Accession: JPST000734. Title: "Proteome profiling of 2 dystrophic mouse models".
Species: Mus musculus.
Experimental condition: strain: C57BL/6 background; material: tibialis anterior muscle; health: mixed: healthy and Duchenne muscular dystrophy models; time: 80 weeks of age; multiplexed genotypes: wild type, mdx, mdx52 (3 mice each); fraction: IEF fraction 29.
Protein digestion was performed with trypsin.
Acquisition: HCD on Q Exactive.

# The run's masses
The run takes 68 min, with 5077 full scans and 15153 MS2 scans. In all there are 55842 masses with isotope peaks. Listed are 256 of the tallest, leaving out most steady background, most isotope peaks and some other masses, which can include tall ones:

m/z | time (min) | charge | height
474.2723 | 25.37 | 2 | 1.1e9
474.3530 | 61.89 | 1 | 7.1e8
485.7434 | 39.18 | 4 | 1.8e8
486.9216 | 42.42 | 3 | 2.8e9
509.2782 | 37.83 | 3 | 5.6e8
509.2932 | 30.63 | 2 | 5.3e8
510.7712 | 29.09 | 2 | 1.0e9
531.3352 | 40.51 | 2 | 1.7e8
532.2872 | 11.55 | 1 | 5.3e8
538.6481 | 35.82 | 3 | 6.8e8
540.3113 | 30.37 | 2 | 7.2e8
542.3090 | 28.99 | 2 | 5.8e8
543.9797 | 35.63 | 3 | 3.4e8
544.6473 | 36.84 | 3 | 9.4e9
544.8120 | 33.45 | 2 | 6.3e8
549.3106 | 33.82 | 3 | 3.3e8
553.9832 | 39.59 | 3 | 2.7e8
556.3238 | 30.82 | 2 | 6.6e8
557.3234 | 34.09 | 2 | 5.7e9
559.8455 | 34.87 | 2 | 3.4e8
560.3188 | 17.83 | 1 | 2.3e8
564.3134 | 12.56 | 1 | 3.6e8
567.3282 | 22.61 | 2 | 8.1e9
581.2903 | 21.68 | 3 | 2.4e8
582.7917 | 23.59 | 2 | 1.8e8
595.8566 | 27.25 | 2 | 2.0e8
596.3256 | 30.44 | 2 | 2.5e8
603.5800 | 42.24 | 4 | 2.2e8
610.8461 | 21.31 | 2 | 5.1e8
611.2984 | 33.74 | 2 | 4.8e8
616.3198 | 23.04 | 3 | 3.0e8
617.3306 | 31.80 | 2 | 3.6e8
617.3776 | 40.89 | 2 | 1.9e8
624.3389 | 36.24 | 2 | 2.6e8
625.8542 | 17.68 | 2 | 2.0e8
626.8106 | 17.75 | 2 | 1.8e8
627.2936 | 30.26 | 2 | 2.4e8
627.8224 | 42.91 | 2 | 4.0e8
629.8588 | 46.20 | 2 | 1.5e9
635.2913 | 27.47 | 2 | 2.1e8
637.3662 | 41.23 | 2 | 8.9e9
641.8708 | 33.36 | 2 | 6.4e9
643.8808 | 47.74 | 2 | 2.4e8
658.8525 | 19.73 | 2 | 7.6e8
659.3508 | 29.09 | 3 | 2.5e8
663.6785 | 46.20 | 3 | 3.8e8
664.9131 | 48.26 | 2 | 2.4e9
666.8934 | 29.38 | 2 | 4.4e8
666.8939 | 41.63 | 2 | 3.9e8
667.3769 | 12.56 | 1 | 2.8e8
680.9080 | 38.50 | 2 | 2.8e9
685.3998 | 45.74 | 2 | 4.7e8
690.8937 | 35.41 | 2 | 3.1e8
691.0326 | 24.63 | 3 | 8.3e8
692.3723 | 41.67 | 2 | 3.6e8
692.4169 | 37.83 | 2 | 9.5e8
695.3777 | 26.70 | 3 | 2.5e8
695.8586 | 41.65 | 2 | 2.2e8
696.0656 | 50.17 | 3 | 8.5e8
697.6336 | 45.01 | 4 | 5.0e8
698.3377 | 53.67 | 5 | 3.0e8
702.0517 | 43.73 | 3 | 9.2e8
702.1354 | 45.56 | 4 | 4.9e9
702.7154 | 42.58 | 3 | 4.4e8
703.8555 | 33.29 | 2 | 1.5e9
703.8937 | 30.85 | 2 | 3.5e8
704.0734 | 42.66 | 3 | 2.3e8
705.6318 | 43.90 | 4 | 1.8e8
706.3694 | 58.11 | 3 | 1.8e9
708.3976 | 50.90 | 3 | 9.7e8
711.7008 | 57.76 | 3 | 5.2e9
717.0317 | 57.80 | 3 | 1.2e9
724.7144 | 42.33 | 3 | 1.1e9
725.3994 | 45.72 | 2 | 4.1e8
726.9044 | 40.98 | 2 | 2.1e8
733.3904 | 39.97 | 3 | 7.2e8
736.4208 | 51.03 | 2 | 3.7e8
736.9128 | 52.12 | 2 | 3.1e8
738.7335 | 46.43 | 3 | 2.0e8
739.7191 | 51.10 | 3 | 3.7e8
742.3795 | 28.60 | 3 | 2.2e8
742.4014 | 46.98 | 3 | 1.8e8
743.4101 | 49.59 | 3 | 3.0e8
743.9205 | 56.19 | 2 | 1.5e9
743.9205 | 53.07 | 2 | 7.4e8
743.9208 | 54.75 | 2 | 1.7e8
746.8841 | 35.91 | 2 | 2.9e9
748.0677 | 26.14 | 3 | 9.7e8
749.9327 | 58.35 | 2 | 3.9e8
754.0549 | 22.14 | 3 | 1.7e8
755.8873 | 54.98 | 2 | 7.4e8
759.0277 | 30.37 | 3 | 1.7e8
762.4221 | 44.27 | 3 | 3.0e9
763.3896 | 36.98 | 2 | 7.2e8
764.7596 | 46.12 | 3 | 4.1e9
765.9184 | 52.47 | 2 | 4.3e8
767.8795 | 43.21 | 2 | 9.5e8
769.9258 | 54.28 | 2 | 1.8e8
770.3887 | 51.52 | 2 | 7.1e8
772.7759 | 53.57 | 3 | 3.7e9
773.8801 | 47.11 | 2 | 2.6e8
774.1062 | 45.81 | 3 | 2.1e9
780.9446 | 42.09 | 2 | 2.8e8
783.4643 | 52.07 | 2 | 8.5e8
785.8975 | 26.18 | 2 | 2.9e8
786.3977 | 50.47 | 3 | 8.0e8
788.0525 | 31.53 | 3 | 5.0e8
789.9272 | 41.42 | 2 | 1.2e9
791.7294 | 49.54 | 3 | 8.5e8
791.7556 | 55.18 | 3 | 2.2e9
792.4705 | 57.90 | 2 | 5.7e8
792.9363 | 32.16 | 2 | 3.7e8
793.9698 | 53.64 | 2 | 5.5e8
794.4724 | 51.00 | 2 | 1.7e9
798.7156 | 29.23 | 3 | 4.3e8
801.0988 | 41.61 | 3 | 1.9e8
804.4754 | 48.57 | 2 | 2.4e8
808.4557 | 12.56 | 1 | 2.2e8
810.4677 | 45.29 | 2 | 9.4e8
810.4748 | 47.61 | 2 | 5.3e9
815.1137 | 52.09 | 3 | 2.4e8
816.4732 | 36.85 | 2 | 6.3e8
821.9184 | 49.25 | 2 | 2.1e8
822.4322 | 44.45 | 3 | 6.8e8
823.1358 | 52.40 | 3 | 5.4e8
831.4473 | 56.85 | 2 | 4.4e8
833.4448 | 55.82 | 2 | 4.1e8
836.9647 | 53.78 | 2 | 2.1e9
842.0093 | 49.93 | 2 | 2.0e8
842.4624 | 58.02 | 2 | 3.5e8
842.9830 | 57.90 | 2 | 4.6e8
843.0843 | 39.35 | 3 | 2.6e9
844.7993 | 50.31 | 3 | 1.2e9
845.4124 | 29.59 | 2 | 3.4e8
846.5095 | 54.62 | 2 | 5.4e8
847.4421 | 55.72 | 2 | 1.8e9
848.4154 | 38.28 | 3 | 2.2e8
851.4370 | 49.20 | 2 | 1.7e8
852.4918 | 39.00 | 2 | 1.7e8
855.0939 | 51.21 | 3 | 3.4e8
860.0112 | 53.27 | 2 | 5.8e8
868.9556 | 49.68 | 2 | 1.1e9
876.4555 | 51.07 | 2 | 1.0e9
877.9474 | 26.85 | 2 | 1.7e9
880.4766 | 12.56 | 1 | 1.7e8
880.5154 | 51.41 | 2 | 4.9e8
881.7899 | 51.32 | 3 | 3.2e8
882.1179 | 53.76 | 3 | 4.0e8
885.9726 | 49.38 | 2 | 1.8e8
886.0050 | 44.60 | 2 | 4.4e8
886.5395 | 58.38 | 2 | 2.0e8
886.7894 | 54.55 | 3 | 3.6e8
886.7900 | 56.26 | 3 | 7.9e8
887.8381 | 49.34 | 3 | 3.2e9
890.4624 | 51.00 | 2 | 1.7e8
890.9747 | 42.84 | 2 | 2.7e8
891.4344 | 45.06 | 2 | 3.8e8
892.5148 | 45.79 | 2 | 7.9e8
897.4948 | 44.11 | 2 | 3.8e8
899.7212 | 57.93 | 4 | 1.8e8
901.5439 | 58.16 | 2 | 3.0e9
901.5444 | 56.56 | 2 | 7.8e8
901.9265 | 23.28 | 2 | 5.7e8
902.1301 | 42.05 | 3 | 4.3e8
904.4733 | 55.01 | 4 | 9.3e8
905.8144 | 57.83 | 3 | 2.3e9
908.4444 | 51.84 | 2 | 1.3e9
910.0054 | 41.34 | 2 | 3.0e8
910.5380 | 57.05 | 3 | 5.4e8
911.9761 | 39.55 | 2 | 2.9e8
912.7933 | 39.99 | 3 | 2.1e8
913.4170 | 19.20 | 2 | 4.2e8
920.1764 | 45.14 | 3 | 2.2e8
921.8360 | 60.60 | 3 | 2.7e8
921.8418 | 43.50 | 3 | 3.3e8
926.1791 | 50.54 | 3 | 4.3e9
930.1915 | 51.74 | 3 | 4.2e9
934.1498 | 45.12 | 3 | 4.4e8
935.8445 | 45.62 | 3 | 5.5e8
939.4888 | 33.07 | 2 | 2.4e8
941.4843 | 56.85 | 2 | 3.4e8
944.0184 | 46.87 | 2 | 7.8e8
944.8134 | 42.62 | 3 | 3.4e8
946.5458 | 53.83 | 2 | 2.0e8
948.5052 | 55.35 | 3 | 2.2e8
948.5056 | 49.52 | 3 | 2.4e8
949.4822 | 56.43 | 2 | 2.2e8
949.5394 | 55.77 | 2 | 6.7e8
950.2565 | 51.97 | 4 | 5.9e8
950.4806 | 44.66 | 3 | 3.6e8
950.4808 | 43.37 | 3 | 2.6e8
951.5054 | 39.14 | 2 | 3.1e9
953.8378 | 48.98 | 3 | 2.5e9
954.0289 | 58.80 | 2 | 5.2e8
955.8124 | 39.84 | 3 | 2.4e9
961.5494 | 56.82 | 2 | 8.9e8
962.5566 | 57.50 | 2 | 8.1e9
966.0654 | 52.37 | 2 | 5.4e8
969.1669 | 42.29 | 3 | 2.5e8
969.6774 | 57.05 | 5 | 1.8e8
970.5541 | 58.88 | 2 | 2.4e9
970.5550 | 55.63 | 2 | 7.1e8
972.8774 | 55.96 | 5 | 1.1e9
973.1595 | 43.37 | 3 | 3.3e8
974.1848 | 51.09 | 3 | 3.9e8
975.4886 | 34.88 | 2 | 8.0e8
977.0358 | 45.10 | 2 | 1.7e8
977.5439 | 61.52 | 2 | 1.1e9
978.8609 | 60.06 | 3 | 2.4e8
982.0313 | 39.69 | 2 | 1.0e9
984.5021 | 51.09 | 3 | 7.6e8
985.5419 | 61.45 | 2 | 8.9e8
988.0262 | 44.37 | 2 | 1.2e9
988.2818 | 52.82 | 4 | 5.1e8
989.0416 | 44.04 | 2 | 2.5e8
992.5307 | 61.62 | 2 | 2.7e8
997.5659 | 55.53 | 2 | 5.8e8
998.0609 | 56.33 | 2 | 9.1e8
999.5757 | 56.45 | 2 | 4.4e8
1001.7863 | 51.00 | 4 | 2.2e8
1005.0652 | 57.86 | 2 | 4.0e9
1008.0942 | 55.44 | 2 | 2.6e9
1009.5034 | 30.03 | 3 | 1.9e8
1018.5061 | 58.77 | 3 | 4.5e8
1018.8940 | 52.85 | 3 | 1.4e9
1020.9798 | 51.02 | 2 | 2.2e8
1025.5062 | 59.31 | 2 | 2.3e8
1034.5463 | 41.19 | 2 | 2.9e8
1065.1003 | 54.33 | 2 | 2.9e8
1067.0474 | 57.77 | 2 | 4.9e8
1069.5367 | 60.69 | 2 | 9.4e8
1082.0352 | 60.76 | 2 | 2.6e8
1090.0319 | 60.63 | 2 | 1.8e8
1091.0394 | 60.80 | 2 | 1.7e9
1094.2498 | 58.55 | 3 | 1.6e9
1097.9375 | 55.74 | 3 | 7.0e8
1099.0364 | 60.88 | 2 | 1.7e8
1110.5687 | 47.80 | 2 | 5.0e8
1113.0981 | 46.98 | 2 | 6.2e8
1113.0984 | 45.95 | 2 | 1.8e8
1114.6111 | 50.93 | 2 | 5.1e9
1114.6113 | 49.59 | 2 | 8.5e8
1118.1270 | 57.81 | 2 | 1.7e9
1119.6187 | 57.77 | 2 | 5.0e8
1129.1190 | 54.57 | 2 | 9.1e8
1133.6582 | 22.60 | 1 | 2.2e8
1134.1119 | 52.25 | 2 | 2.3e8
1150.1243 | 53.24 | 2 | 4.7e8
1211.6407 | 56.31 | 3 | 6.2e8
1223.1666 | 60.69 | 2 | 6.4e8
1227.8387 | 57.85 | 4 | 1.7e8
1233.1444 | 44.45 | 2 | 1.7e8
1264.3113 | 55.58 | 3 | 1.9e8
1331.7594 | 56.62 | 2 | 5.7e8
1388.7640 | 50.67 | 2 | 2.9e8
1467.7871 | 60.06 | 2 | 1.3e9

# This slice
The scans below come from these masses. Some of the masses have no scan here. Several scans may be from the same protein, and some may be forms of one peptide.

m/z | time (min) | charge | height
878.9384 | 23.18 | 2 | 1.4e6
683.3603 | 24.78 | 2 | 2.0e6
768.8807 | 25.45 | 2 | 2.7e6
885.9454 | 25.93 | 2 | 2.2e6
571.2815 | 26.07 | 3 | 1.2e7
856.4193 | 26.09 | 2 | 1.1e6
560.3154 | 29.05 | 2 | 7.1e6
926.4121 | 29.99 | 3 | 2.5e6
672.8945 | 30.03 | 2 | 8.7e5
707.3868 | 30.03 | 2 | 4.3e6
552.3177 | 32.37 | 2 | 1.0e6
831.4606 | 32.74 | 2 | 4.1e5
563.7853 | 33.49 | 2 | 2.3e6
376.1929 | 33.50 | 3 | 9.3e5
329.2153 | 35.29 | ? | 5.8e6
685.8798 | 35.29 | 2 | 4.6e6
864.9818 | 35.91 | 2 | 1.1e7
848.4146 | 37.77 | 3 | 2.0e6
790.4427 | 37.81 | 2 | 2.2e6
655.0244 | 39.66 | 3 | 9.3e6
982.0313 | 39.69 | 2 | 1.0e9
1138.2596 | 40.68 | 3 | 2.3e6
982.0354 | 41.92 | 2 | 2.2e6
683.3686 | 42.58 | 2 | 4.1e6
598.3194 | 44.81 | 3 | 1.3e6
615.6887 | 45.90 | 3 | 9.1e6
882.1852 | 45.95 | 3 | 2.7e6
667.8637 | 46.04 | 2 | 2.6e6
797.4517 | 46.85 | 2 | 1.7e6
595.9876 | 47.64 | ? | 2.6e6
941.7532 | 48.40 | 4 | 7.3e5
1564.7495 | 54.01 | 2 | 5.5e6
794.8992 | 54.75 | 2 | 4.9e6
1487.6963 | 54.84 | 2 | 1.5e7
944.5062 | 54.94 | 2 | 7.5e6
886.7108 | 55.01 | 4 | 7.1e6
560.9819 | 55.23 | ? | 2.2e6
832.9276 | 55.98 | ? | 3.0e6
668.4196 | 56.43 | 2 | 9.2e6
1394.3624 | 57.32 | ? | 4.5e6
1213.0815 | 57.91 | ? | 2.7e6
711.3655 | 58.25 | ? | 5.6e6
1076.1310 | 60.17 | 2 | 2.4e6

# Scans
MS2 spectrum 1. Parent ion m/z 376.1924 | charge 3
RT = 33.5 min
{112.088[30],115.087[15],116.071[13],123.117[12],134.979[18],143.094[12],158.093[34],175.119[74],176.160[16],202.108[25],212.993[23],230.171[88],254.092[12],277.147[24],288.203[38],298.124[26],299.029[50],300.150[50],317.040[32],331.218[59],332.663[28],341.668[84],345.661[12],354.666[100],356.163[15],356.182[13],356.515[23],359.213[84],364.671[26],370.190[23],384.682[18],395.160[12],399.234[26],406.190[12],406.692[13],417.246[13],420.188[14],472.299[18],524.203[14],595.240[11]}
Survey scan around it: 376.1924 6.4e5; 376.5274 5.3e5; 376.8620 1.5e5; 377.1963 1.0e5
Likeliest peptide: [TMT6plex]-ELAEELR + a calcium ion in place of two protons (+37.947 Da) (site open)
Est. probability: 90%
Matched peaks: 112.088 imm. R-NH3; 158.093 y1-NH3; 175.119 y1; 230.171 tag ion; 288.203 y2; 331.218 a1; 359.213 b1; 370.190 precursor-H2O^3; 384.682 y6^2; 399.234 y3-H2O; 417.246 y3; 472.299 b2

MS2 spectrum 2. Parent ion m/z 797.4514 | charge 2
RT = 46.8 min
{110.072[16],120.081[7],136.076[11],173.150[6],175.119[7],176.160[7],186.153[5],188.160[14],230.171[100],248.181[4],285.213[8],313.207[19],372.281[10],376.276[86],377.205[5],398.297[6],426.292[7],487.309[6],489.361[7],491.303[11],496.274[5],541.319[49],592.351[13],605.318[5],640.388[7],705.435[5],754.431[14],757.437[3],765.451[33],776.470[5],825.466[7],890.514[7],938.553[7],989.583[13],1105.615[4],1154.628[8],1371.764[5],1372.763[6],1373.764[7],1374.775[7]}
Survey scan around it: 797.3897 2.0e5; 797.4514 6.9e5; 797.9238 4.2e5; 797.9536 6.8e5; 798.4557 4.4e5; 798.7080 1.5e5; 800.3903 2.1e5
Likeliest peptide: [TMT6plex]-M[Oxidation]IDVNALTDK[TMT6plex]
Est. probability: 99%
Matched peaks: 230.171 tag ion; 376.276 y1; 377.205 b1; 426.292 b2-CH4SO; 491.303 y2; 541.319 b3-CH4SO; 592.351 y3; 605.318 b3; 640.388 b4-CH4SO; 705.435 y4; 754.431 b5-CH4SO; 765.451 precursor-CH4SO^2; 776.470 y5; 825.466 b6-CH4SO; 890.514 y6; 938.553 b7-CH4SO; 989.583 y7; 1154.628 b9-CH4SO

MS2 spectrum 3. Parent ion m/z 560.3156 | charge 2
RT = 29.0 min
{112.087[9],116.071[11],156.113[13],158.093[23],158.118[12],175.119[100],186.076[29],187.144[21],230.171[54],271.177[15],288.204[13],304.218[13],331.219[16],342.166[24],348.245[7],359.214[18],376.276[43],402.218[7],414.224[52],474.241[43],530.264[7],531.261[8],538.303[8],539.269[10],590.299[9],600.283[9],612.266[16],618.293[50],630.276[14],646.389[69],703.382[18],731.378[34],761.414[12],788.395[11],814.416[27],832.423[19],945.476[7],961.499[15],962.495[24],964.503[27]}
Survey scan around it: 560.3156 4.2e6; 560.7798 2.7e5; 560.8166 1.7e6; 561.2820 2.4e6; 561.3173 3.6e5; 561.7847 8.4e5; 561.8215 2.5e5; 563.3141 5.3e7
Likeliest peptide: [TMT6plex]-EDGSLTIR
Est. probability: 99%
Matched peaks: 112.087 imm. R-NH3; 158.093 y1-NH3; 175.119 y1; 230.171 tag ion; 271.177 y2-NH3; 288.204 y2; 331.219 a1; 359.214 b1; 474.241 b2; 531.261 b3; 590.299 a4; 600.283 b4-H2O; 618.293 b4; 646.389 y6; 703.382 a5; 731.378 b5; 761.414 y7; 814.416 b6-H2O; 832.423 b6

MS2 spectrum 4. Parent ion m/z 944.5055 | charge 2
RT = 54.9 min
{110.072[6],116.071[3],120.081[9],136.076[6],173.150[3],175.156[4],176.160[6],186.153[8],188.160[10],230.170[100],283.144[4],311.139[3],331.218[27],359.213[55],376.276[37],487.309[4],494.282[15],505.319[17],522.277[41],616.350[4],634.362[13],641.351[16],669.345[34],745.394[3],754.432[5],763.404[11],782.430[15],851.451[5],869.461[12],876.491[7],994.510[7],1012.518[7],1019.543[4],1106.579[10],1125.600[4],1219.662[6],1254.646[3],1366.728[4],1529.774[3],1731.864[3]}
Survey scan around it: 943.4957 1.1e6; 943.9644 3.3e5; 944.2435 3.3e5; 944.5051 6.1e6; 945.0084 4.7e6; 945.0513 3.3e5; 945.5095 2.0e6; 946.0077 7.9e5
Likeliest peptide: [TMT6plex]-EYFLSE[Methyl]IEEEK[TMT6plex]
Est. probability: 90%
Matched peaks: 120.081 imm. F; 136.076 imm. Y; 230.170 tag ion; 283.144 YF-CO internal; 311.139 YF internal; 331.218 a1; 359.213 b1; 376.276 y1; 487.309 y2-H2O; 494.282 a2; 505.319 y2; 522.277 b2; 616.350 y3-H2O; 634.362 y3; 641.351 a3; 669.345 b3; 745.394 y4-H2O; 754.432 a4; 763.404 y4; 782.430 b4; 851.451 b5-H2O; 869.461 b5; 876.491 y5; 994.510 b6-H2O; 1012.518 b6; 1019.543 y6; 1106.579 y7; 1125.600 b7; 1219.662 y8; 1254.646 b8; 1366.728 y9

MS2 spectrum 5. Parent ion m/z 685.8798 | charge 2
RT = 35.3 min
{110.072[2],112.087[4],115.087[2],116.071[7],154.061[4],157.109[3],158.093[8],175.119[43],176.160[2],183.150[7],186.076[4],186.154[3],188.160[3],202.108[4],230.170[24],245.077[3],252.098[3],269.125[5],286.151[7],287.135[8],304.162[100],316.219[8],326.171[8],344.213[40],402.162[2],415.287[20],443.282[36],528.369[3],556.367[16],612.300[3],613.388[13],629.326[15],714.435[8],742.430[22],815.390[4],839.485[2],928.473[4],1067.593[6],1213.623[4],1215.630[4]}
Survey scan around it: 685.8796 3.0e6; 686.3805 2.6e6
Likeliest peptide: [TMT6plex]-NVIGEPIDER
Est. probability: 99%
Matched peaks: 112.087 imm. R-NH3; 157.109 y1-H2O; 158.093 y1-NH3; 175.119 y1; 230.170 tag ion; 245.077 DE internal; 286.151 y2-H2O; 287.135 y2-NH3; 304.162 y2; 316.219 a1; 326.171 PID internal; 344.213 b1; 402.162 y3-NH3; 415.287 a2; 443.282 b2; 528.369 a3; 556.367 b3; 612.300 y5-NH3; 613.388 b4; 629.326 y5; 714.435 a5; 742.430 b5; 815.390 y7; 839.485 b6; 928.473 y8; 1067.593 b8

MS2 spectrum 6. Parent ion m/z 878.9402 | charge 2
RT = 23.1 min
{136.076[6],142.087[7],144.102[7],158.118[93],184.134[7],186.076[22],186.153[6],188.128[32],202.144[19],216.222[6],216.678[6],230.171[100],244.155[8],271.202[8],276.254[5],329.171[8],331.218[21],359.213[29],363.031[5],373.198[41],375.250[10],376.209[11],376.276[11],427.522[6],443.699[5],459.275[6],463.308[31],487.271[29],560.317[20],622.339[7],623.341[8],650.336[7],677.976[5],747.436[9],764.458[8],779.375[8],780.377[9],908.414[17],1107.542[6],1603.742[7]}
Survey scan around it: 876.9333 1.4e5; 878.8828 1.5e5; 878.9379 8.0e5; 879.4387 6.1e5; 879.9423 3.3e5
Likeliest peptide: [TMT6plex]-EQYEEEQESK[TMT6plex]
Est. probability: 99%
Matched peaks: 136.076 imm. Y; 230.171 tag ion; 331.218 a1; 359.213 b1; 376.276 y1; 459.275 a2; 463.308 y2; 487.271 b2; 622.339 a3; 650.336 b3; 779.375 b4; 908.414 b5; 1107.542 y7

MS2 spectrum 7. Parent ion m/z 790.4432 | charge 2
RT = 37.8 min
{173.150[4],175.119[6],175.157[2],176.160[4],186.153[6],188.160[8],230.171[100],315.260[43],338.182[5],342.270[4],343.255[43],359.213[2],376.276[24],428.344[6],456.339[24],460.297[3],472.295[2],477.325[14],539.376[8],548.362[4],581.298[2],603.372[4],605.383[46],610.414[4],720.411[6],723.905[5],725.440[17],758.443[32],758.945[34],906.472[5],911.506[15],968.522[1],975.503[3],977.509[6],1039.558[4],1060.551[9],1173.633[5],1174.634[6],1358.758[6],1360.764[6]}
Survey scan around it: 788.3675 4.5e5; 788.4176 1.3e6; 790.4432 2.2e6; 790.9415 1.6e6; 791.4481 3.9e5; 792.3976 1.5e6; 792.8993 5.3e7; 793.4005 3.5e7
Likeliest peptide: [TMT6plex]-ILM[Oxidation]ADADGATK[TMT6plex]
Est. probability: 99%
Matched peaks: 230.171 tag ion; 315.260 a1; 343.255 b1; 376.276 y1; 428.344 a2; 456.339 b2; 460.297 y2-NH3; 477.325 y2; 539.376 b3-CH4SO; 548.362 y3; 603.372 b3; 605.383 y4; 610.414 b4-CH4SO; 720.411 y5; 725.440 b5-CH4SO; 758.443 precursor-CH4SO^2; 758.945 precursor-CH4SO^2 isotope; 906.472 y7; 911.506 b7-CH4SO; 968.522 b8-CH4SO; 975.503 b7; 977.509 y8; 1039.558 b9-CH4SO; 1060.551 y9-CH4SO; 1173.633 y10-CH4SO; 1174.634 y10-CH4SO isotope

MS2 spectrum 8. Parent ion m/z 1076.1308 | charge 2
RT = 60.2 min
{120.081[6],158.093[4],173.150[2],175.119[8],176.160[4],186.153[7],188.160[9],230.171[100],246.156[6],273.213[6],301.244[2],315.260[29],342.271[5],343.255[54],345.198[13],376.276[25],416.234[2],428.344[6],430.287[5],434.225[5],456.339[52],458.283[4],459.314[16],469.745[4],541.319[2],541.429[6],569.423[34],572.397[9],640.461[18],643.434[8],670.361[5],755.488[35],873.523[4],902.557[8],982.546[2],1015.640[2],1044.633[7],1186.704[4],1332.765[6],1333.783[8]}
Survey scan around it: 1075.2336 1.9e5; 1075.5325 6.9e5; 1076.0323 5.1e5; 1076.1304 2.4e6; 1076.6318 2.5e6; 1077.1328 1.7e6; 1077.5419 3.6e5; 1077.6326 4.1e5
Likeliest peptide: [TMT6plex]-ILLAN[Deamidated]FLAQTEALM[Oxidation]K[TMT6plex]
Est. probability: 99%
Matched peaks: 120.081 imm. F; 230.171 tag ion; 315.260 a1; 343.255 b1; 376.276 y1; 428.344 a2; 456.339 b2; 459.314 y2-CH4SO; 541.429 a3; 569.423 b3; 572.397 y3-CH4SO; 640.461 b4; 643.434 y4-CH4SO; 755.488 b5; 873.523 y6-CH4SO; 902.557 b6; 1015.640 b7

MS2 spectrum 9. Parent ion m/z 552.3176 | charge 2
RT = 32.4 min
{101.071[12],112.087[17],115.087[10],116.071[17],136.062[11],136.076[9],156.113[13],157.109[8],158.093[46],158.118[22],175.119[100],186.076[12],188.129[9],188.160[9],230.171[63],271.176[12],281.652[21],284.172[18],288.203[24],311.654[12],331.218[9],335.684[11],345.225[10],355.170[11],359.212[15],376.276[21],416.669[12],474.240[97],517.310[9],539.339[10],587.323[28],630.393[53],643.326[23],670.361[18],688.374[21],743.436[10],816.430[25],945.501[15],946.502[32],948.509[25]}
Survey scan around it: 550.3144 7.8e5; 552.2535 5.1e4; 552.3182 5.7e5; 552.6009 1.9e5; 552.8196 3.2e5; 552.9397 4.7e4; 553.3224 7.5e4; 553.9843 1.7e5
Likeliest peptide: [TMT6plex]-EDITQLR
Est. probability: 99%
Matched peaks: 101.071 imm. Q; 112.087 imm. R-NH3; 157.109 y1-H2O; 158.093 y1-NH3; 175.119 y1; 230.171 tag ion; 271.176 y2-NH3; 288.203 y2; 331.218 a1; 359.212 b1; 474.240 b2; 517.310 y4; 587.323 b3; 630.393 y5; 670.361 b4-H2O; 688.374 b4; 816.430 b5

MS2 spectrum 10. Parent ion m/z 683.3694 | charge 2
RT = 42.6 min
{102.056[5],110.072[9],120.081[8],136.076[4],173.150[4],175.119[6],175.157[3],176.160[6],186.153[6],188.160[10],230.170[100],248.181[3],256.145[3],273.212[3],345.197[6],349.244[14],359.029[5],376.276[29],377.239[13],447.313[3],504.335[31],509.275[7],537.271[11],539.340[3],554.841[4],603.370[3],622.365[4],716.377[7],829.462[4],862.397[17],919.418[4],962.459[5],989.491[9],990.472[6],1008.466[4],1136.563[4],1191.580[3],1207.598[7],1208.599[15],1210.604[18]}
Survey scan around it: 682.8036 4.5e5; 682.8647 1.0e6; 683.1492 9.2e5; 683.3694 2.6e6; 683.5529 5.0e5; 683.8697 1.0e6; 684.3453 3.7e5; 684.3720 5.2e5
Likeliest peptide: no peptide assigned

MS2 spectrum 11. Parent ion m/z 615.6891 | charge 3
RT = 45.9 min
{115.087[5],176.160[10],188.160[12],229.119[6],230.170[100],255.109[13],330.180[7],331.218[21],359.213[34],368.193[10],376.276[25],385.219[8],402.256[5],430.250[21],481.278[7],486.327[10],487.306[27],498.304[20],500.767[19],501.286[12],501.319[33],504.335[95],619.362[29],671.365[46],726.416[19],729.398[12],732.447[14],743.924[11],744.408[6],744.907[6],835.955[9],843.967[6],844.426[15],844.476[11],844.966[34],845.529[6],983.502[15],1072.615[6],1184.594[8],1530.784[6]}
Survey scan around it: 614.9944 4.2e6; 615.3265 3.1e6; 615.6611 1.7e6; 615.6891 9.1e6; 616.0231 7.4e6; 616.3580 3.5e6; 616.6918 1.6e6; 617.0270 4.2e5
Likeliest peptide: [TMT6plex]-EAADLDRLIDQK[TMT6plex]
Est. probability: 99%
Matched peaks: 229.119 DL internal; 230.170 tag ion; 331.218 a1; 359.213 b1; 376.276 y1; 385.219 LDR internal; 402.256 a2; 430.250 b2; 486.327 y2-H2O; 487.306 y2-NH3; 498.304 LDRL internal; 500.767 b7^2; 501.286 b3; 501.319 y6^2; 504.335 y2; 619.362 y3; 671.365 b10^2; 729.398 b5; 732.447 y4; 743.924 y11^2; 844.426 b6; 845.529 y5; 983.502 b7-NH3

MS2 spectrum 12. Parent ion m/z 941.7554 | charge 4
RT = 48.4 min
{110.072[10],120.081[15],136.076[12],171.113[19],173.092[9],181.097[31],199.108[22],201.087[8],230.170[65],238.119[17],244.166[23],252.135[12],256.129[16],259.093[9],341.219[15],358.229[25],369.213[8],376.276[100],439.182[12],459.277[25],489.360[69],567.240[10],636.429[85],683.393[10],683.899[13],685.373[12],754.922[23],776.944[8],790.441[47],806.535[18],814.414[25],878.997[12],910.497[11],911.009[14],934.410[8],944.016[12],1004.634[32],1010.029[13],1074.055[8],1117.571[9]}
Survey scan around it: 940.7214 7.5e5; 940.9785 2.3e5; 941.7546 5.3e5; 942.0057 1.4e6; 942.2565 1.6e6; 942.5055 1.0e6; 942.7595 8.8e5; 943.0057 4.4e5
Likeliest peptide: [TMT6plex]-QTPEEPPK[TMT6plex]E[Methyl]APPEDQSPTAEEPTGIFLK[TMT6plex]
Est. probability: 40%
Close rivals: something else 60%
Matched peaks: 120.081 imm. F; 171.113 GI internal; 173.092 TA internal; 181.097 TP-H2O internal; 199.108 TP internal; 201.087 AE internal; 230.170 tag ion; 238.119 PTG-H2O internal; 256.129 PTG internal; 259.093 EE internal; 358.229 b1; 369.213 PTGI internal; 376.276 y1; 439.182 PPED internal; 459.277 b2; 489.360 y2; 567.240 PPEDQ internal; 636.429 y3; 683.393 b8^2; 683.899 b8^2 isotope; 685.373 b4; 754.922 b9^2; 790.441 b10^2; 806.535 y5; 814.414 b5; 1004.634 y7

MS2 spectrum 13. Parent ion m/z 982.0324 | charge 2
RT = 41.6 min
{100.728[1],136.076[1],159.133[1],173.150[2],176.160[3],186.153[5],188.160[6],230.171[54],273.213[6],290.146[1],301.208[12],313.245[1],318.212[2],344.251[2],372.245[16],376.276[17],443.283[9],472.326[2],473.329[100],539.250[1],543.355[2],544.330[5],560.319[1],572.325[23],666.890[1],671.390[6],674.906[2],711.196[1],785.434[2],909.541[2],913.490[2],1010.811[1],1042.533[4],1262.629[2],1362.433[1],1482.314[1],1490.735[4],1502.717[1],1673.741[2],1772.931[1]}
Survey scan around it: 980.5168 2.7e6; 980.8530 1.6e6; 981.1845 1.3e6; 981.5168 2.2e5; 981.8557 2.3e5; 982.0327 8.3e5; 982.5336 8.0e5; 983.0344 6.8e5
Likeliest peptide: [TMT6plex]-AAAEVNQEYGLDPK[TMT6plex]
Est. probability: 99%
Matched peaks: 136.076 imm. Y; 230.171 tag ion; 273.213 a1; 301.208 b1; 344.251 a2; 372.245 b2; 376.276 y1; 443.283 b3; 473.329 y2; 544.330 a4; 572.325 b4; 671.390 b5; 785.434 b6; 913.490 b7; 1042.533 b8; 1262.629 b10; 1490.735 b12

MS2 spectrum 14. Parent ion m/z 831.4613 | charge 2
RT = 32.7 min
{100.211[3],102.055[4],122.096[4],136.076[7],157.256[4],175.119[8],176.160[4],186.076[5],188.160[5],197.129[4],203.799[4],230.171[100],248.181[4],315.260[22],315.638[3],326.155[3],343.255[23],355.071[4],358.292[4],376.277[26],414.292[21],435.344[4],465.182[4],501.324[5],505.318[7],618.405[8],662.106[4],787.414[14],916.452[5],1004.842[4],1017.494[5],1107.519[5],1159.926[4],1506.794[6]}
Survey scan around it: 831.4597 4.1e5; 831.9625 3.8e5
Likeliest peptide: [TMT6plex]-IASNGDEQLEK[TMT6plex]
Est. probability: 99%
Matched peaks: 102.055 imm. E; 230.171 tag ion; 315.260 a1; 343.255 b1; 376.277 y1; 414.292 b2; 501.324 b3; 505.318 y2; 618.405 y3; 787.414 b6; 916.452 b7

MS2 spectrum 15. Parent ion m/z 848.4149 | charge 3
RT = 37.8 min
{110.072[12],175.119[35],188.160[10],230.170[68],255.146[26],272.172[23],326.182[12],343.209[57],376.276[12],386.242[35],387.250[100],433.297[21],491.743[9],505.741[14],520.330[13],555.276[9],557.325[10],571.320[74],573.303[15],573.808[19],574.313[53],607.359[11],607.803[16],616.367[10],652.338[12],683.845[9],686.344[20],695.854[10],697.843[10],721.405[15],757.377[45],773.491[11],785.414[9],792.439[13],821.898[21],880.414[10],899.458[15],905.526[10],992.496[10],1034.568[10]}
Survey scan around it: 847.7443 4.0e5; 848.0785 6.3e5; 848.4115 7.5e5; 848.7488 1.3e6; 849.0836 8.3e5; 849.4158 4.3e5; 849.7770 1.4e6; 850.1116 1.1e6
Likeliest peptide: unidentified

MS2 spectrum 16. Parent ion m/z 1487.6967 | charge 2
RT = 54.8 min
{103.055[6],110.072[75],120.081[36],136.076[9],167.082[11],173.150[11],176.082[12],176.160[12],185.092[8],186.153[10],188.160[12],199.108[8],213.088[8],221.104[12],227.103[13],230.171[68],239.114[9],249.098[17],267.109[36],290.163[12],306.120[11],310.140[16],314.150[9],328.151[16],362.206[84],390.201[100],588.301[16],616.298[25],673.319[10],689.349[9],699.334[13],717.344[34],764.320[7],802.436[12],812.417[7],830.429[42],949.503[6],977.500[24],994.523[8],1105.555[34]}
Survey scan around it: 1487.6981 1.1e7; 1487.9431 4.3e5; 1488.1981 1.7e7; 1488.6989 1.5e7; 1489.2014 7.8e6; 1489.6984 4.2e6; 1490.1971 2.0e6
Likeliest peptide: [TMT6plex]-C[Carbamidomethyl]PETLFQPSFIGM[Oxidation]ESAGIHETTYN
Est. probability: 80%
Close rivals: [TMT6plex]-C[Carbamidomethyl]PETLFQP[Oxidation]SFIGMESAGIHETTYN 5%
The peaks do not settle the modification site.
Matched peaks for the first candidate: 110.072 imm. H; 120.081 imm. F; 136.076 imm. Y; 167.082 PS-H2O internal; 185.092 PS internal; 199.108 PE-CO internal; 227.103 PE internal; 230.171 tag ion; 239.114 HE-CO internal; 249.098 HE-H2O internal; 267.109 HE internal; 310.140 PET-H2O internal; 328.151 PET internal; 362.206 a1; 390.201 b1; 588.301 a3; 616.298 b3; 689.349 a4; 699.334 b4-H2O; 717.344 b4; 764.320 y6; 802.436 a5; 812.417 b5-H2O; 830.429 b5; 949.503 a6; 977.500 b6; 1105.555 b7

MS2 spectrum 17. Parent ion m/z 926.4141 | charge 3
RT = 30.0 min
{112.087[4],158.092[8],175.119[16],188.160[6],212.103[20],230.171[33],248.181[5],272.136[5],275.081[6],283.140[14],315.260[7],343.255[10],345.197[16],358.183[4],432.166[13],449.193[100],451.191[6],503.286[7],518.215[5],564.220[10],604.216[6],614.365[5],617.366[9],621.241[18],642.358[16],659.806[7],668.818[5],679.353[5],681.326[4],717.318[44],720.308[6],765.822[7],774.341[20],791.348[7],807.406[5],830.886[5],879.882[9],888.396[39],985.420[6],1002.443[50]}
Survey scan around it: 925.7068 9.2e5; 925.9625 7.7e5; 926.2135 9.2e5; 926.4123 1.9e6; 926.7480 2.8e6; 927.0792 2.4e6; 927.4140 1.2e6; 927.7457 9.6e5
Likeliest peptide: [TMT6plex]-LC[Carbamidomethyl]RPC[Carbamidomethyl]QC[Carbamidomethyl]NDNIDPNAVGN[Deamidated]C[Carbamidomethyl]NR
Est. probability: 99%
Matched peaks: 112.087 imm. R-NH3; 158.092 y1-NH3; 175.119 y1; 212.103 PN internal; 230.171 tag ion; 272.136 y2-NH3; 275.081 C[Carbamidomethyl]N internal; 283.140 PNA internal; 315.260 a1; 343.255 b1; 432.166 y3-NH3; 449.193 y3; 503.286 b2; 564.220 y4; 604.216 y5-NH3; 621.241 y5; 642.358 b3-NH3; 659.806 b8^2; 717.318 b9^2; 720.308 y6; 765.822 b10-NH3^2; 774.341 b10^2; 791.348 y7; 830.886 b11^2; 879.882 b12-NH3^2; 888.396 b12^2; 985.420 y9-NH3; 1002.443 y9

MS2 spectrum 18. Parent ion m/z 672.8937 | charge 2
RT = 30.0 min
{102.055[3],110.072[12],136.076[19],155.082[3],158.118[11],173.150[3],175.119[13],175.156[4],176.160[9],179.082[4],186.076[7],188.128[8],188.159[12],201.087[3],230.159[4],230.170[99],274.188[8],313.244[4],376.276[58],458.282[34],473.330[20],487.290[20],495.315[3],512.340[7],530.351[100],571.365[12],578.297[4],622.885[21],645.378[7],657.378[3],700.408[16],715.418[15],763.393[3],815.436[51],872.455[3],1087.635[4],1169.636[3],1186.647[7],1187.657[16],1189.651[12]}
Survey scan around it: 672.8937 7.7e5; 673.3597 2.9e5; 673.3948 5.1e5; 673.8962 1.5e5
Likeliest peptide: [TMT6plex]-K[Succinyl]LEDGPK[TMT6plex]
Est. probability: 90%
Matched peaks: 102.055 imm. E; 155.082 GP internal; 230.170 tag ion; 376.276 y1; 458.282 b1; 473.330 y2; 512.340 y3-H2O; 530.351 y3; 571.365 b2; 645.378 y4; 700.408 b3; 815.436 b4; 872.455 b5

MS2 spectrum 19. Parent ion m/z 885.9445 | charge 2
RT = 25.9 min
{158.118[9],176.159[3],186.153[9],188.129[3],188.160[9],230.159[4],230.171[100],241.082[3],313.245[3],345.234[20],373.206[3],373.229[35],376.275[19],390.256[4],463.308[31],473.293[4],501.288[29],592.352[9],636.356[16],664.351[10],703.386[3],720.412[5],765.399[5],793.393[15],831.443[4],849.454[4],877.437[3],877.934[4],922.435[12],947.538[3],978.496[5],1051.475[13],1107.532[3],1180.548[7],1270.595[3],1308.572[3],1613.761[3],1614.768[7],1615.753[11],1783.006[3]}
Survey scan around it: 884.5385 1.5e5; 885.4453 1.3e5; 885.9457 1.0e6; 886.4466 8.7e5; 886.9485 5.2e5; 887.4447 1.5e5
Relative to scan 6, the neutral mass is about 14.01 Da heavier. The peaks in common include that scan's y1, y2 and y7. Shifted by that mass: scan 6's b1 to 373.229, b2 to 501.288, b3 to 664.351, b4 to 793.393, b5 to 922.435.
Likeliest peptide: [TMT6plex]-E[Methyl]QYEEEQESK[TMT6plex]
Est. probability: 90%
Matched peaks: 230.171 tag ion; 345.234 a1; 373.229 b1; 376.275 y1; 463.308 y2; 473.293 a2; 501.288 b2; 592.352 y3; 636.356 a3; 664.351 b3; 703.386 y4-NH3; 720.412 y4; 765.399 a4; 793.393 b4; 831.443 y5-H2O; 849.454 y5; 877.437 precursor-NH3^2; 877.934 precursor-NH3^2 isotope; 922.435 b5; 978.496 y6; 1051.475 b6; 1107.532 y7; 1270.595 y8; 1308.572 b8

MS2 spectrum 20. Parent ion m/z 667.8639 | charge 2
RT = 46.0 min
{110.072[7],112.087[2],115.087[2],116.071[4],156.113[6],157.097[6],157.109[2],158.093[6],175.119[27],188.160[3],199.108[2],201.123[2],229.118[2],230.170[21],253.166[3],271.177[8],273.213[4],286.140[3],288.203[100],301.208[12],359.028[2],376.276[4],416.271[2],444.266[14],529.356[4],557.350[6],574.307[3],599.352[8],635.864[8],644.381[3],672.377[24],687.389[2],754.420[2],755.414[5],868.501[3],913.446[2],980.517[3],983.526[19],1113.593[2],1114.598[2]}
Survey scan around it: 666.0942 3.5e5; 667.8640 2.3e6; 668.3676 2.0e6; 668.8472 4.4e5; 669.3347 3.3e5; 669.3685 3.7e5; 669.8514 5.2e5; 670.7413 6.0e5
Likeliest peptide: [TMT6plex]-AE[Methyl]IDM[Oxidation]LDIR
Est. probability: 90%
Matched peaks: 112.087 imm. R-NH3; 157.109 y1-H2O; 158.093 y1-NH3; 175.119 y1; 201.123 ID-CO internal; 229.118 ID internal; 230.170 tag ion; 271.177 y2-NH3; 273.213 a1; 288.203 y2; 301.208 b1; 416.271 a2; 444.266 b2; 529.356 a3; 557.350 b3; 599.352 y5-CH4SO; 635.864 precursor-CH4SO^2; 644.381 a4; 672.377 b4; 755.414 b5-CH4SO; 868.501 b6-CH4SO; 983.526 b7-CH4SO

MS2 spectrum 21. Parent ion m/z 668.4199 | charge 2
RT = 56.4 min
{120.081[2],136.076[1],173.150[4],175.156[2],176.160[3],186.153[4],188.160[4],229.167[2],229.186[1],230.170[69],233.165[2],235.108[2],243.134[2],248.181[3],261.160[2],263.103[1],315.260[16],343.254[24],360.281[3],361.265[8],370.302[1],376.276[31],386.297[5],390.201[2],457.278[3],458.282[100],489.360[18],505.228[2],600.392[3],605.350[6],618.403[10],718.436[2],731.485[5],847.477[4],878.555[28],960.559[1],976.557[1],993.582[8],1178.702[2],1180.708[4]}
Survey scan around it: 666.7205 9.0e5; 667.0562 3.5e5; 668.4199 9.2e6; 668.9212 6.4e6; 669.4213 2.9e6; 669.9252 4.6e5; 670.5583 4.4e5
Likeliest peptide: [TMT6plex]-LN[Deamidated]FLEIK[TMT6plex]
Est. probability: 99%
Matched peaks: 120.081 imm. F; 230.170 tag ion; 233.165 FL-CO internal; 235.108 N[Deamidated]F-CO internal; 243.134 LE internal; 261.160 FL internal; 263.103 N[Deamidated]F internal; 315.260 a1; 343.254 b1; 376.276 y1; 390.201 FLE internal; 458.282 b2; 489.360 y2; 505.228 N[Deamidated]FLE internal; 600.392 y3-H2O; 605.350 b3; 618.403 y3; 718.436 b4; 731.485 y4; 847.477 b5; 878.555 y5; 960.559 b6; 976.557 y6-NH3; 993.582 y6

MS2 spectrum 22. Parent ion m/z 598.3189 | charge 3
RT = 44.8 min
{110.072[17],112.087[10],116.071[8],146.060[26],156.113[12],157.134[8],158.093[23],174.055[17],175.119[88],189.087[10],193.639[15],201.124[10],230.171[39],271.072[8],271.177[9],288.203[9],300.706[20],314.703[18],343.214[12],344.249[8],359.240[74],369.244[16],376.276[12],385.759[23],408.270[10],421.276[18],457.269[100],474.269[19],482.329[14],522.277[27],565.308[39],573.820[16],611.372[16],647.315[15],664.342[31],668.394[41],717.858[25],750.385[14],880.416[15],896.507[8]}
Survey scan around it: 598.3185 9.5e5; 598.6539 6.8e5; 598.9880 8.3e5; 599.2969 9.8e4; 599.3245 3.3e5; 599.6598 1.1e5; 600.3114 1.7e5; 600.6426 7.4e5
Likeliest peptide: [TMT6plex]-ENSSM[Oxidation]RLE[Methyl]LDALR
Est. probability: 35%
Close rivals: something else 65%
Matched peaks: 112.087 imm. R-NH3; 158.093 y1-NH3; 175.119 y1; 230.171 tag ion; 271.177 y2-NH3; 288.203 y2; 359.240 y3; 474.269 y4; 565.308 y9-NH3^2; 573.820 y9^2; 647.315 b4; 717.858 b10^2

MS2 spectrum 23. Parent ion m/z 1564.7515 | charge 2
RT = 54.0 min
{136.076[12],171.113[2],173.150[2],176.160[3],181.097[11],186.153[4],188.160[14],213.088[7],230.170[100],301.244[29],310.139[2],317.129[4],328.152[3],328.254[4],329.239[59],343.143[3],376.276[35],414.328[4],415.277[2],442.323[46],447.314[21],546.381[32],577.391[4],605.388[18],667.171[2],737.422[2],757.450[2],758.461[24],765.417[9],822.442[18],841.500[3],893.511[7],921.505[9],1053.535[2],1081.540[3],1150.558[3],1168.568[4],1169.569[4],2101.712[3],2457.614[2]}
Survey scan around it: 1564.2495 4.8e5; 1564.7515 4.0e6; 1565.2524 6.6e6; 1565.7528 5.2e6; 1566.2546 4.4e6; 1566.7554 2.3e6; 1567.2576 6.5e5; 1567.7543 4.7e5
Likeliest peptide: [TMT6plex]-VLYC[Carbamidomethyl]GVC[Carbamidomethyl]SLPTEYC[Carbamidomethyl]EYM[Oxidation]PDVAK[TMT6plex]
Est. probability: 99%
Matched peaks: 136.076 imm. Y; 171.113 VA internal; 213.088 PD internal; 230.170 tag ion; 301.244 a1; 310.139 PTE-H2O internal; 317.129 C[Carbamidomethyl]GV internal; 328.152 PTE internal; 329.239 b1; 376.276 y1; 414.328 a2; 442.323 b2; 447.314 y2; 546.381 y3; 577.391 a3; 605.388 b3; 737.422 a4; 758.461 y5; 765.417 b4; 822.442 b5; 841.500 y6-CH4SO; 893.511 a6; 921.505 b6; 1081.540 b7; 1150.558 b8-H2O; 1168.568 b8; 1169.569 b8 isotope

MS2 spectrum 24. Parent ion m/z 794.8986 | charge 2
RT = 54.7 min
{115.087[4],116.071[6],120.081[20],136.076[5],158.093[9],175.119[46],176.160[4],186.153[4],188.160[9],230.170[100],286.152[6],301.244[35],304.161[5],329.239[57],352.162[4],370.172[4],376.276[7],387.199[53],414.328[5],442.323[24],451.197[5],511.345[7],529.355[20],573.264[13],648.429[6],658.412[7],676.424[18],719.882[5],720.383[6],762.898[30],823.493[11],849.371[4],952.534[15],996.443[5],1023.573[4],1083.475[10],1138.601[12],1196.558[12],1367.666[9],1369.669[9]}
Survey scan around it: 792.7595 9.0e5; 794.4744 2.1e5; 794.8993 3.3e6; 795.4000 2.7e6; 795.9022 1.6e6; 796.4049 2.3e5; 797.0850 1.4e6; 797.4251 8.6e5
Likeliest peptide: [TMT6plex]-VLSFFEADM[Oxidation]ER
Est. probability: 99%
Matched peaks: 120.081 imm. F; 158.093 y1-NH3; 175.119 y1; 230.170 tag ion; 286.152 y2-H2O; 301.244 a1; 304.161 y2; 329.239 b1; 387.199 y3-CH4SO; 414.328 a2; 442.323 b2; 451.197 y3; 511.345 b3-H2O; 529.355 b3; 573.264 y5-CH4SO; 648.429 a4; 658.412 b4-H2O; 676.424 b4; 762.898 precursor-CH4SO^2; 823.493 b5; 849.371 y7-CH4SO; 952.534 b6; 996.443 y8-CH4SO; 1023.573 b7; 1083.475 y9-CH4SO; 1138.601 b8; 1196.558 y10-CH4SO

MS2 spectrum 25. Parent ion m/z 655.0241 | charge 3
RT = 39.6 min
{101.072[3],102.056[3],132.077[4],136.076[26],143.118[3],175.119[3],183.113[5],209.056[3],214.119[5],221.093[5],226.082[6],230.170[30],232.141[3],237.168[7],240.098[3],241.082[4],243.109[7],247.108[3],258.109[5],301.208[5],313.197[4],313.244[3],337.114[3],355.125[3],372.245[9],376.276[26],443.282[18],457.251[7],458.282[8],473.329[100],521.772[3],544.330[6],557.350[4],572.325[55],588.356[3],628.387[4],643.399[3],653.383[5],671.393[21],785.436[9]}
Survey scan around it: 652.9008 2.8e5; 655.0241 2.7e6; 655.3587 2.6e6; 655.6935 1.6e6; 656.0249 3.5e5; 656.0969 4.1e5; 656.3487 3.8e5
Same neutral mass as scan 13, at another charge, but 2 min earlier. Recurring here: scan 13's b1, b2, b3, b4, b5, b6, y1 and y2.
Likeliest peptide: [TMT6plex]-AAAEVNQEYGLDPK[TMT6plex]
Est. probability: 99%
Matched peaks: 101.072 imm. Q; 102.056 imm. E; 136.076 imm. Y; 214.119 VN internal; 221.093 YG internal; 230.170 tag ion; 237.168 y2^2; 240.098 QE-H2O internal; 243.109 NQ internal; 258.109 QE internal; 301.208 b1; 372.245 b2; 376.276 y1; 443.282 b3; 473.329 y2; 544.330 a4; 572.325 b4; 588.356 y3; 643.399 a5; 653.383 b5-H2O; 671.393 b5; 785.436 b6

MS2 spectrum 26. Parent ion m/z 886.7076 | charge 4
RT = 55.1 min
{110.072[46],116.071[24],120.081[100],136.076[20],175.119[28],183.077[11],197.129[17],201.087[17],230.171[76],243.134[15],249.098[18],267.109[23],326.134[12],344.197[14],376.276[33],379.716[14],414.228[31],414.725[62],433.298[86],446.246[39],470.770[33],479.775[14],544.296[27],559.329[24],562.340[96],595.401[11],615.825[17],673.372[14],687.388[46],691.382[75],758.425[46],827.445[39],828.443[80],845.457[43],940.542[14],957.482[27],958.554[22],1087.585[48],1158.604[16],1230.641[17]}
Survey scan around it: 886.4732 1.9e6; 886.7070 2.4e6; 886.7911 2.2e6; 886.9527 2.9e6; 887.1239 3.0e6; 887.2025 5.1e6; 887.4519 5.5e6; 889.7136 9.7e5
Likeliest peptide: [TMT6plex]-VEQEK[TMT6plex]C[Carbamidomethyl]ELQAALEEAEASLEHEEGK[TMT6plex]
Est. probability: 45%
Close rivals: [TMT6plex]-VEQEK[TMT6plex]C[Carbamidomethyl]EIQAALEEAEASLEHEEGK[TMT6plex] 45%
Leucine and isoleucine cannot be told apart here.
Matched peaks for the first candidate: 110.072 imm. H; 230.171 tag ion; 376.276 y1; 414.725 y5^2; 433.298 y2; 562.340 y3; 673.372 y4-H2O; 691.382 y4; 828.443 y5; 957.482 y6; 1158.604 b16^2

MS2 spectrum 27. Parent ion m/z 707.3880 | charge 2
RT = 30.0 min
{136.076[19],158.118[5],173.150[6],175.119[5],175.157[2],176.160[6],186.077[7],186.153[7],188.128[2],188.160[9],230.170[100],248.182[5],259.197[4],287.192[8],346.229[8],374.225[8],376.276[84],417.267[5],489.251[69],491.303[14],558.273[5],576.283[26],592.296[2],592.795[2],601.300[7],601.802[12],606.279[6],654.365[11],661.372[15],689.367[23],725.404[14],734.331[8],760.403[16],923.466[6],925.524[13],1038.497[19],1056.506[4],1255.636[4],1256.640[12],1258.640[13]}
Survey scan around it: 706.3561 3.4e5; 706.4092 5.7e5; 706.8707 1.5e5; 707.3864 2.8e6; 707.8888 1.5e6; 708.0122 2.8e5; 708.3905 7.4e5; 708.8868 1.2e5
Likeliest peptide: [TMT6plex]-GSDSIAYDK[TMT6plex]
Est. probability: 99%
Matched peaks: 136.076 imm. Y; 230.170 tag ion; 259.197 a1; 287.192 b1; 346.229 a2; 374.225 b2; 376.276 y1; 489.251 b3; 491.303 y2; 558.273 b4-H2O; 576.283 b4; 654.365 y3; 661.372 a5; 689.367 b5; 725.404 y4; 760.403 b6; 923.466 b7; 925.524 y6; 1038.497 b8

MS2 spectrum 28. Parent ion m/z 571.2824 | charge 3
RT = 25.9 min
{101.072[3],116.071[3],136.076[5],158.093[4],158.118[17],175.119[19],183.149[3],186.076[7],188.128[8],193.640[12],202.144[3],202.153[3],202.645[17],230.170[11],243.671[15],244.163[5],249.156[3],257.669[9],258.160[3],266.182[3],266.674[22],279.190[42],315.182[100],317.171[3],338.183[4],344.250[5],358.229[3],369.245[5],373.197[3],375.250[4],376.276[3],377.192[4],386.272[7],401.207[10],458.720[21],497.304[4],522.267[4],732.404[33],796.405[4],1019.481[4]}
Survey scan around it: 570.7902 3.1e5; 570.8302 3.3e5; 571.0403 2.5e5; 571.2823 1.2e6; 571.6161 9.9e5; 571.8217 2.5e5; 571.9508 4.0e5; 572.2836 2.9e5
Likeliest peptide: [TMT6plex]-RQN[Deamidated]GDDPLM[Oxidation]TYR
Est. probability: 90%
Close rivals: [TMT6plex]-RQN[Deamidated]GDDP[Oxidation]LMTYR 5%
The peaks do not settle the modification site.
Matched peaks for the first candidate: 101.072 imm. Q; 136.076 imm. Y; 158.093 y1-NH3; 175.119 y1; 193.640 b1^2; 230.170 tag ion; 249.156 b2-NH3^2; 257.669 b2^2; 315.182 b3^2; 338.183 y2; 386.272 b1; 401.207 b5^2; 458.720 b6^2; 497.304 b2-NH3; 522.267 y4-CH4SO; 732.404 y6-CH4SO; 796.405 y6; 1019.481 y9-CH4SO

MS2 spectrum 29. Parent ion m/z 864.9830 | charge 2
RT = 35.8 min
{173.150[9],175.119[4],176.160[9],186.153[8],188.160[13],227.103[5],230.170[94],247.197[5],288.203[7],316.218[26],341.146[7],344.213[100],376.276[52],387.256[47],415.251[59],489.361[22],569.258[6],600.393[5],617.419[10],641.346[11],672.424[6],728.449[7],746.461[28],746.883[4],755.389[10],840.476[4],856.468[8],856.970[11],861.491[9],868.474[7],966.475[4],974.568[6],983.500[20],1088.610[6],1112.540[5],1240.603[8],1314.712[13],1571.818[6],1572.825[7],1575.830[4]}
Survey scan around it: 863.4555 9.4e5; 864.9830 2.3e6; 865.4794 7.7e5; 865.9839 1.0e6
Likeliest peptide: [TMT6plex]-NAPENLDEQIK[TMT6plex]
Est. probability: 99%
Matched peaks: 227.103 PE internal; 230.170 tag ion; 316.218 a1; 341.146 PEN internal; 344.213 b1; 376.276 y1; 387.256 a2; 415.251 b2; 489.361 y2; 569.258 PENLD internal; 600.393 y3-NH3; 617.419 y3; 641.346 b4; 728.449 y4-H2O; 746.461 y4; 755.389 b5; 840.476 a6; 856.468 precursor-NH3^2; 856.970 precursor-NH3^2 isotope; 861.491 y5; 868.474 b6; 966.475 b7-NH3; 974.568 y6; 983.500 b7; 1088.610 y7; 1112.540 b8; 1240.603 b9; 1314.712 y9

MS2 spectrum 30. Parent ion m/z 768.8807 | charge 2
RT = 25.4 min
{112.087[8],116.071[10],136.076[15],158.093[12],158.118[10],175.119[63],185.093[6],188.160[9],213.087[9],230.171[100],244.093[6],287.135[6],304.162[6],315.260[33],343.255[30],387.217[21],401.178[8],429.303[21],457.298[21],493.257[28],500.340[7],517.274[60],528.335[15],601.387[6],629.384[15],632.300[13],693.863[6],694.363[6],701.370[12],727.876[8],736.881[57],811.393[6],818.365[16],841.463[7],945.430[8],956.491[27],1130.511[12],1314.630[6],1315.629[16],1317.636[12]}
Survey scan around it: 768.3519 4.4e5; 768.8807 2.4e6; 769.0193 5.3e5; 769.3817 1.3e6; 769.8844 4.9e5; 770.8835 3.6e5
Likeliest peptide: [TMT6plex]-INATM[Oxidation]EDVNER
Est. probability: 99%
Matched peaks: 112.087 imm. R-NH3; 158.093 y1-NH3; 175.119 y1; 230.171 tag ion; 244.093 NE internal; 287.135 y2-NH3; 304.162 y2; 315.260 a1; 343.255 b1; 401.178 y3-NH3; 429.303 a2; 457.298 b2; 500.340 a3; 517.274 y4; 528.335 b3; 601.387 a4; 629.384 b4; 632.300 y5; 736.881 precursor-CH4SO^2; 841.463 b6-CH4SO; 945.430 y8-CH4SO; 956.491 b7-CH4SO; 1130.511 y10-CH4SO

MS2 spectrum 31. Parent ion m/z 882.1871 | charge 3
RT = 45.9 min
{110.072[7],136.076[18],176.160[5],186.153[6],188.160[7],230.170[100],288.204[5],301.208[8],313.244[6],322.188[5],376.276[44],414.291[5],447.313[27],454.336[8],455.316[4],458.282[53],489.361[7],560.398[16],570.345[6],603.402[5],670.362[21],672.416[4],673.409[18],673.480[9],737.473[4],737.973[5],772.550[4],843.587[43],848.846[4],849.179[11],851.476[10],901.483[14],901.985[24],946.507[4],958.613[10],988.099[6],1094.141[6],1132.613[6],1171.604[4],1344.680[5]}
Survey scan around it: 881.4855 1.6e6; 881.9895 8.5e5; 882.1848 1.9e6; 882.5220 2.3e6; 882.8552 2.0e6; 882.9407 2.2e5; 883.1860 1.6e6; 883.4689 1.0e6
Likeliest peptide: [TMT6plex]-K[Succinyl]PDSVSVETGK[TMT6plex]DAVILAK[TMT6plex]
Est. probability: 90%
Matched peaks: 230.170 tag ion; 376.276 y1; 447.313 y2; 458.282 b1; 560.398 y3; 670.362 b3; 673.480 y4; 737.473 y10^2; 737.973 y10^2 isotope; 772.550 y5; 843.587 y6; 901.483 b12^2; 901.985 b12^2 isotope; 958.613 y7; 988.099 y15^2; 1094.141 y17^2; 1171.604 b8

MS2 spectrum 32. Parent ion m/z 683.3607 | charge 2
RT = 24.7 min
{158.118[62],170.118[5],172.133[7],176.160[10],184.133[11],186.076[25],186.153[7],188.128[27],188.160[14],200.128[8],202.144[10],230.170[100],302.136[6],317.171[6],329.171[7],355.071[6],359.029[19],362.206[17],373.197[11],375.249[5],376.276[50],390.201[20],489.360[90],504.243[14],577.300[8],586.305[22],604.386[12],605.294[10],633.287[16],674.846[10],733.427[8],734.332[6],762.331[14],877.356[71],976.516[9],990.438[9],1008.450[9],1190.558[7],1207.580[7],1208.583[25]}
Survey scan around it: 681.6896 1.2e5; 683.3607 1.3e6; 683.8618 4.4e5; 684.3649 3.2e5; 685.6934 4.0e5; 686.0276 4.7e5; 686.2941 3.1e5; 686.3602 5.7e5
Likeliest peptide: [TMT6plex]-C[Carbamidomethyl]NEEDLK[TMT6plex]
Est. probability: 99%
Matched peaks: 230.170 tag ion; 362.206 a1; 376.276 y1; 390.201 b1; 489.360 y2; 504.243 b2; 604.386 y3; 605.294 a3; 633.287 b3; 674.846 precursor-NH3^2; 733.427 y4; 734.332 a4; 762.331 b4; 877.356 b5; 976.516 y6; 990.438 b6

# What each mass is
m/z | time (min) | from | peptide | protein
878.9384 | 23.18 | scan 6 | [TMT6plex]-EQYEEEQESK[TMT6plex] | Myh2
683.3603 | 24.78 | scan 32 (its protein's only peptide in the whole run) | [TMT6plex]-C[Carbamidomethyl]NEEDLK[TMT6plex] | Tollip (rests on one peptide)
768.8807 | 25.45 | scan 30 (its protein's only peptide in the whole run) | [TMT6plex]-INATM[Oxidation]EDVNER | Ube4b (rests on one peptide)
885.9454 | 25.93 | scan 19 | [TMT6plex]-E[Methyl]QYEEEQESK[TMT6plex] | Myh2
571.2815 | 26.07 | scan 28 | [TMT6plex]-RQN[Deamidated]GDDPLM[Oxidation]TYR (site uncertain) | Lmna
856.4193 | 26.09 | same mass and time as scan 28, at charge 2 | [TMT6plex]-RQN[Deamidated]GDDPLM[Oxidation]TYR (site uncertain) | Lmna
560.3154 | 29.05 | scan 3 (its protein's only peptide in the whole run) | [TMT6plex]-EDGSLTIR | Hspb7 (rests on one peptide)
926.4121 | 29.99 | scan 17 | [TMT6plex]-LC[Carbamidomethyl]RPC[Carbamidomethyl]QC[Carbamidomethyl]NDNIDPNAVGN[Deamidated]C[Carbamidomethyl]NR | Lamc1
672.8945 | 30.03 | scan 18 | [TMT6plex]-K[Succinyl]LEDGPK[TMT6plex] | Eef1a1
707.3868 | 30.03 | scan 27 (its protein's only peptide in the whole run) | [TMT6plex]-GSDSIAYDK[TMT6plex] | Add1 (rests on one peptide)
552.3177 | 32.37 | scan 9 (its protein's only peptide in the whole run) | [TMT6plex]-EDITQLR | Casp8 (rests on one peptide)
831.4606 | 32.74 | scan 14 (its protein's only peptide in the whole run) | [TMT6plex]-IASNGDEQLEK[TMT6plex] | Rabgap1l (rests on one peptide)
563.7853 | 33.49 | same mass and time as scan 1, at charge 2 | [TMT6plex]-ELAEELR, carrying a calcium ion in place of two protons (+37.947 Da) at an undetermined site | Klhl41
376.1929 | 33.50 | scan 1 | [TMT6plex]-ELAEELR + a calcium ion in place of two protons (+37.947 Da) (site open) | Klhl41
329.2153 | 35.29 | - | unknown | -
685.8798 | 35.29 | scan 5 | [TMT6plex]-NVIGEPIDER | Atp5f1b
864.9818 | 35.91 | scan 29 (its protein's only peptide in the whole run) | [TMT6plex]-NAPENLDEQIK[TMT6plex] | Acad9 (rests on one peptide)
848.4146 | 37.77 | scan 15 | unknown | -
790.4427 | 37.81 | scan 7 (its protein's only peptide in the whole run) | [TMT6plex]-ILM[Oxidation]ADADGATK[TMT6plex] | Alg5 (rests on one peptide)
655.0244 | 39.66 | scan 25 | [TMT6plex]-AAAEVNQEYGLDPK[TMT6plex] | Fh
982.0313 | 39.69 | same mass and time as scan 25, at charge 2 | [TMT6plex]-AAAEVNQEYGLDPK[TMT6plex] | Fh
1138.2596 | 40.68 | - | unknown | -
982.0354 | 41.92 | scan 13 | [TMT6plex]-AAAEVNQEYGLDPK[TMT6plex] | Fh
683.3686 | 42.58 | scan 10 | unknown | -
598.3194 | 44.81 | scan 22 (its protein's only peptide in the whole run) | [TMT6plex]-ENSSM[Oxidation]RLE[Methyl]LDALR (only a guess) | Mafk, if the peptide is right (rests on one peptide)
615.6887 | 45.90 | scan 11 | [TMT6plex]-EAADLDRLIDQK[TMT6plex] | Lamc1
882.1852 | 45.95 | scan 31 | [TMT6plex]-K[Succinyl]PDSVSVETGK[TMT6plex]DAVILAK[TMT6plex] | Mybpc2
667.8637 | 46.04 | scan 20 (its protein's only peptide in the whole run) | [TMT6plex]-AE[Methyl]IDM[Oxidation]LDIR | Anxa4 (rests on one peptide)
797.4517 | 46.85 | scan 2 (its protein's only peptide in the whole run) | [TMT6plex]-M[Oxidation]IDVNALTDK[TMT6plex] | Xpnpep1 (rests on one peptide)
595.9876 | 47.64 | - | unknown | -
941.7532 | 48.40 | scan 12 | [TMT6plex]-QTPEEPPK[TMT6plex]E[Methyl]APPEDQSPTAEEPTGIFLK[TMT6plex] (only a guess) | Mybpc2, if the peptide is right
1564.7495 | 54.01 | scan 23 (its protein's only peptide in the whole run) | [TMT6plex]-VLYC[Carbamidomethyl]GVC[Carbamidomethyl]SLPTEYC[Carbamidomethyl]EYM[Oxidation]PDVAK[TMT6plex] | Denr (rests on one peptide)
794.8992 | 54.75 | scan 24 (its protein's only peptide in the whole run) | [TMT6plex]-VLSFFEADM[Oxidation]ER | Kifbp (rests on one peptide)
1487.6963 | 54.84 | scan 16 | [TMT6plex]-C[Carbamidomethyl]PETLFQPSFIGM[Oxidation]ESAGIHETTYN (site uncertain) | Acta1 (or a close relative)
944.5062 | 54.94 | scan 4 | [TMT6plex]-EYFLSE[Methyl]IEEEK[TMT6plex] | Klhl41
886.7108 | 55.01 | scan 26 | [TMT6plex]-VEQEK[TMT6plex]C[Carbamidomethyl]ELQAALEEAEASLEHEEGK[TMT6plex] (I or L uncertain) | Myh2 (or a close relative)
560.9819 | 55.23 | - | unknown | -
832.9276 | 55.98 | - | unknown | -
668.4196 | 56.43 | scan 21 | [TMT6plex]-LN[Deamidated]FLEIK[TMT6plex] | Mybpc2
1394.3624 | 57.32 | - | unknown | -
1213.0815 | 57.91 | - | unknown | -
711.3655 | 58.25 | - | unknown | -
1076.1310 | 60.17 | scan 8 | [TMT6plex]-ILLAN[Deamidated]FLAQTEALM[Oxidation]K[TMT6plex] | Gpi

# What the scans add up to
- Scans 1 and 4: 2 peptides of Kelch-like protein 41 (Klhl41, A2AUC9). These scans cover residues 6-12 and 60-70 of its 606 residues.
- Scans 6, 19 and 26: 2 peptides of Myosin-2 (Myh2, G3UW82). These scans cover residues 1352-1361 and 1540-1564 of its 1942 residues. 1 of the peptides could also come from a close relative.
- Scans 11 and 17: 2 peptides of Laminin subunit gamma-1 (Lamc1, P02468). These scans cover residues 822-842 and 1290-1301 of its 1607 residues.
- Scans 21 and 31: 2 peptides of Myosin-binding protein C, fast-type (Mybpc2, Q5XKE0). These scans cover residues 53-70 and 518-524 of its 1136 residues. Scan 12 may belong here too.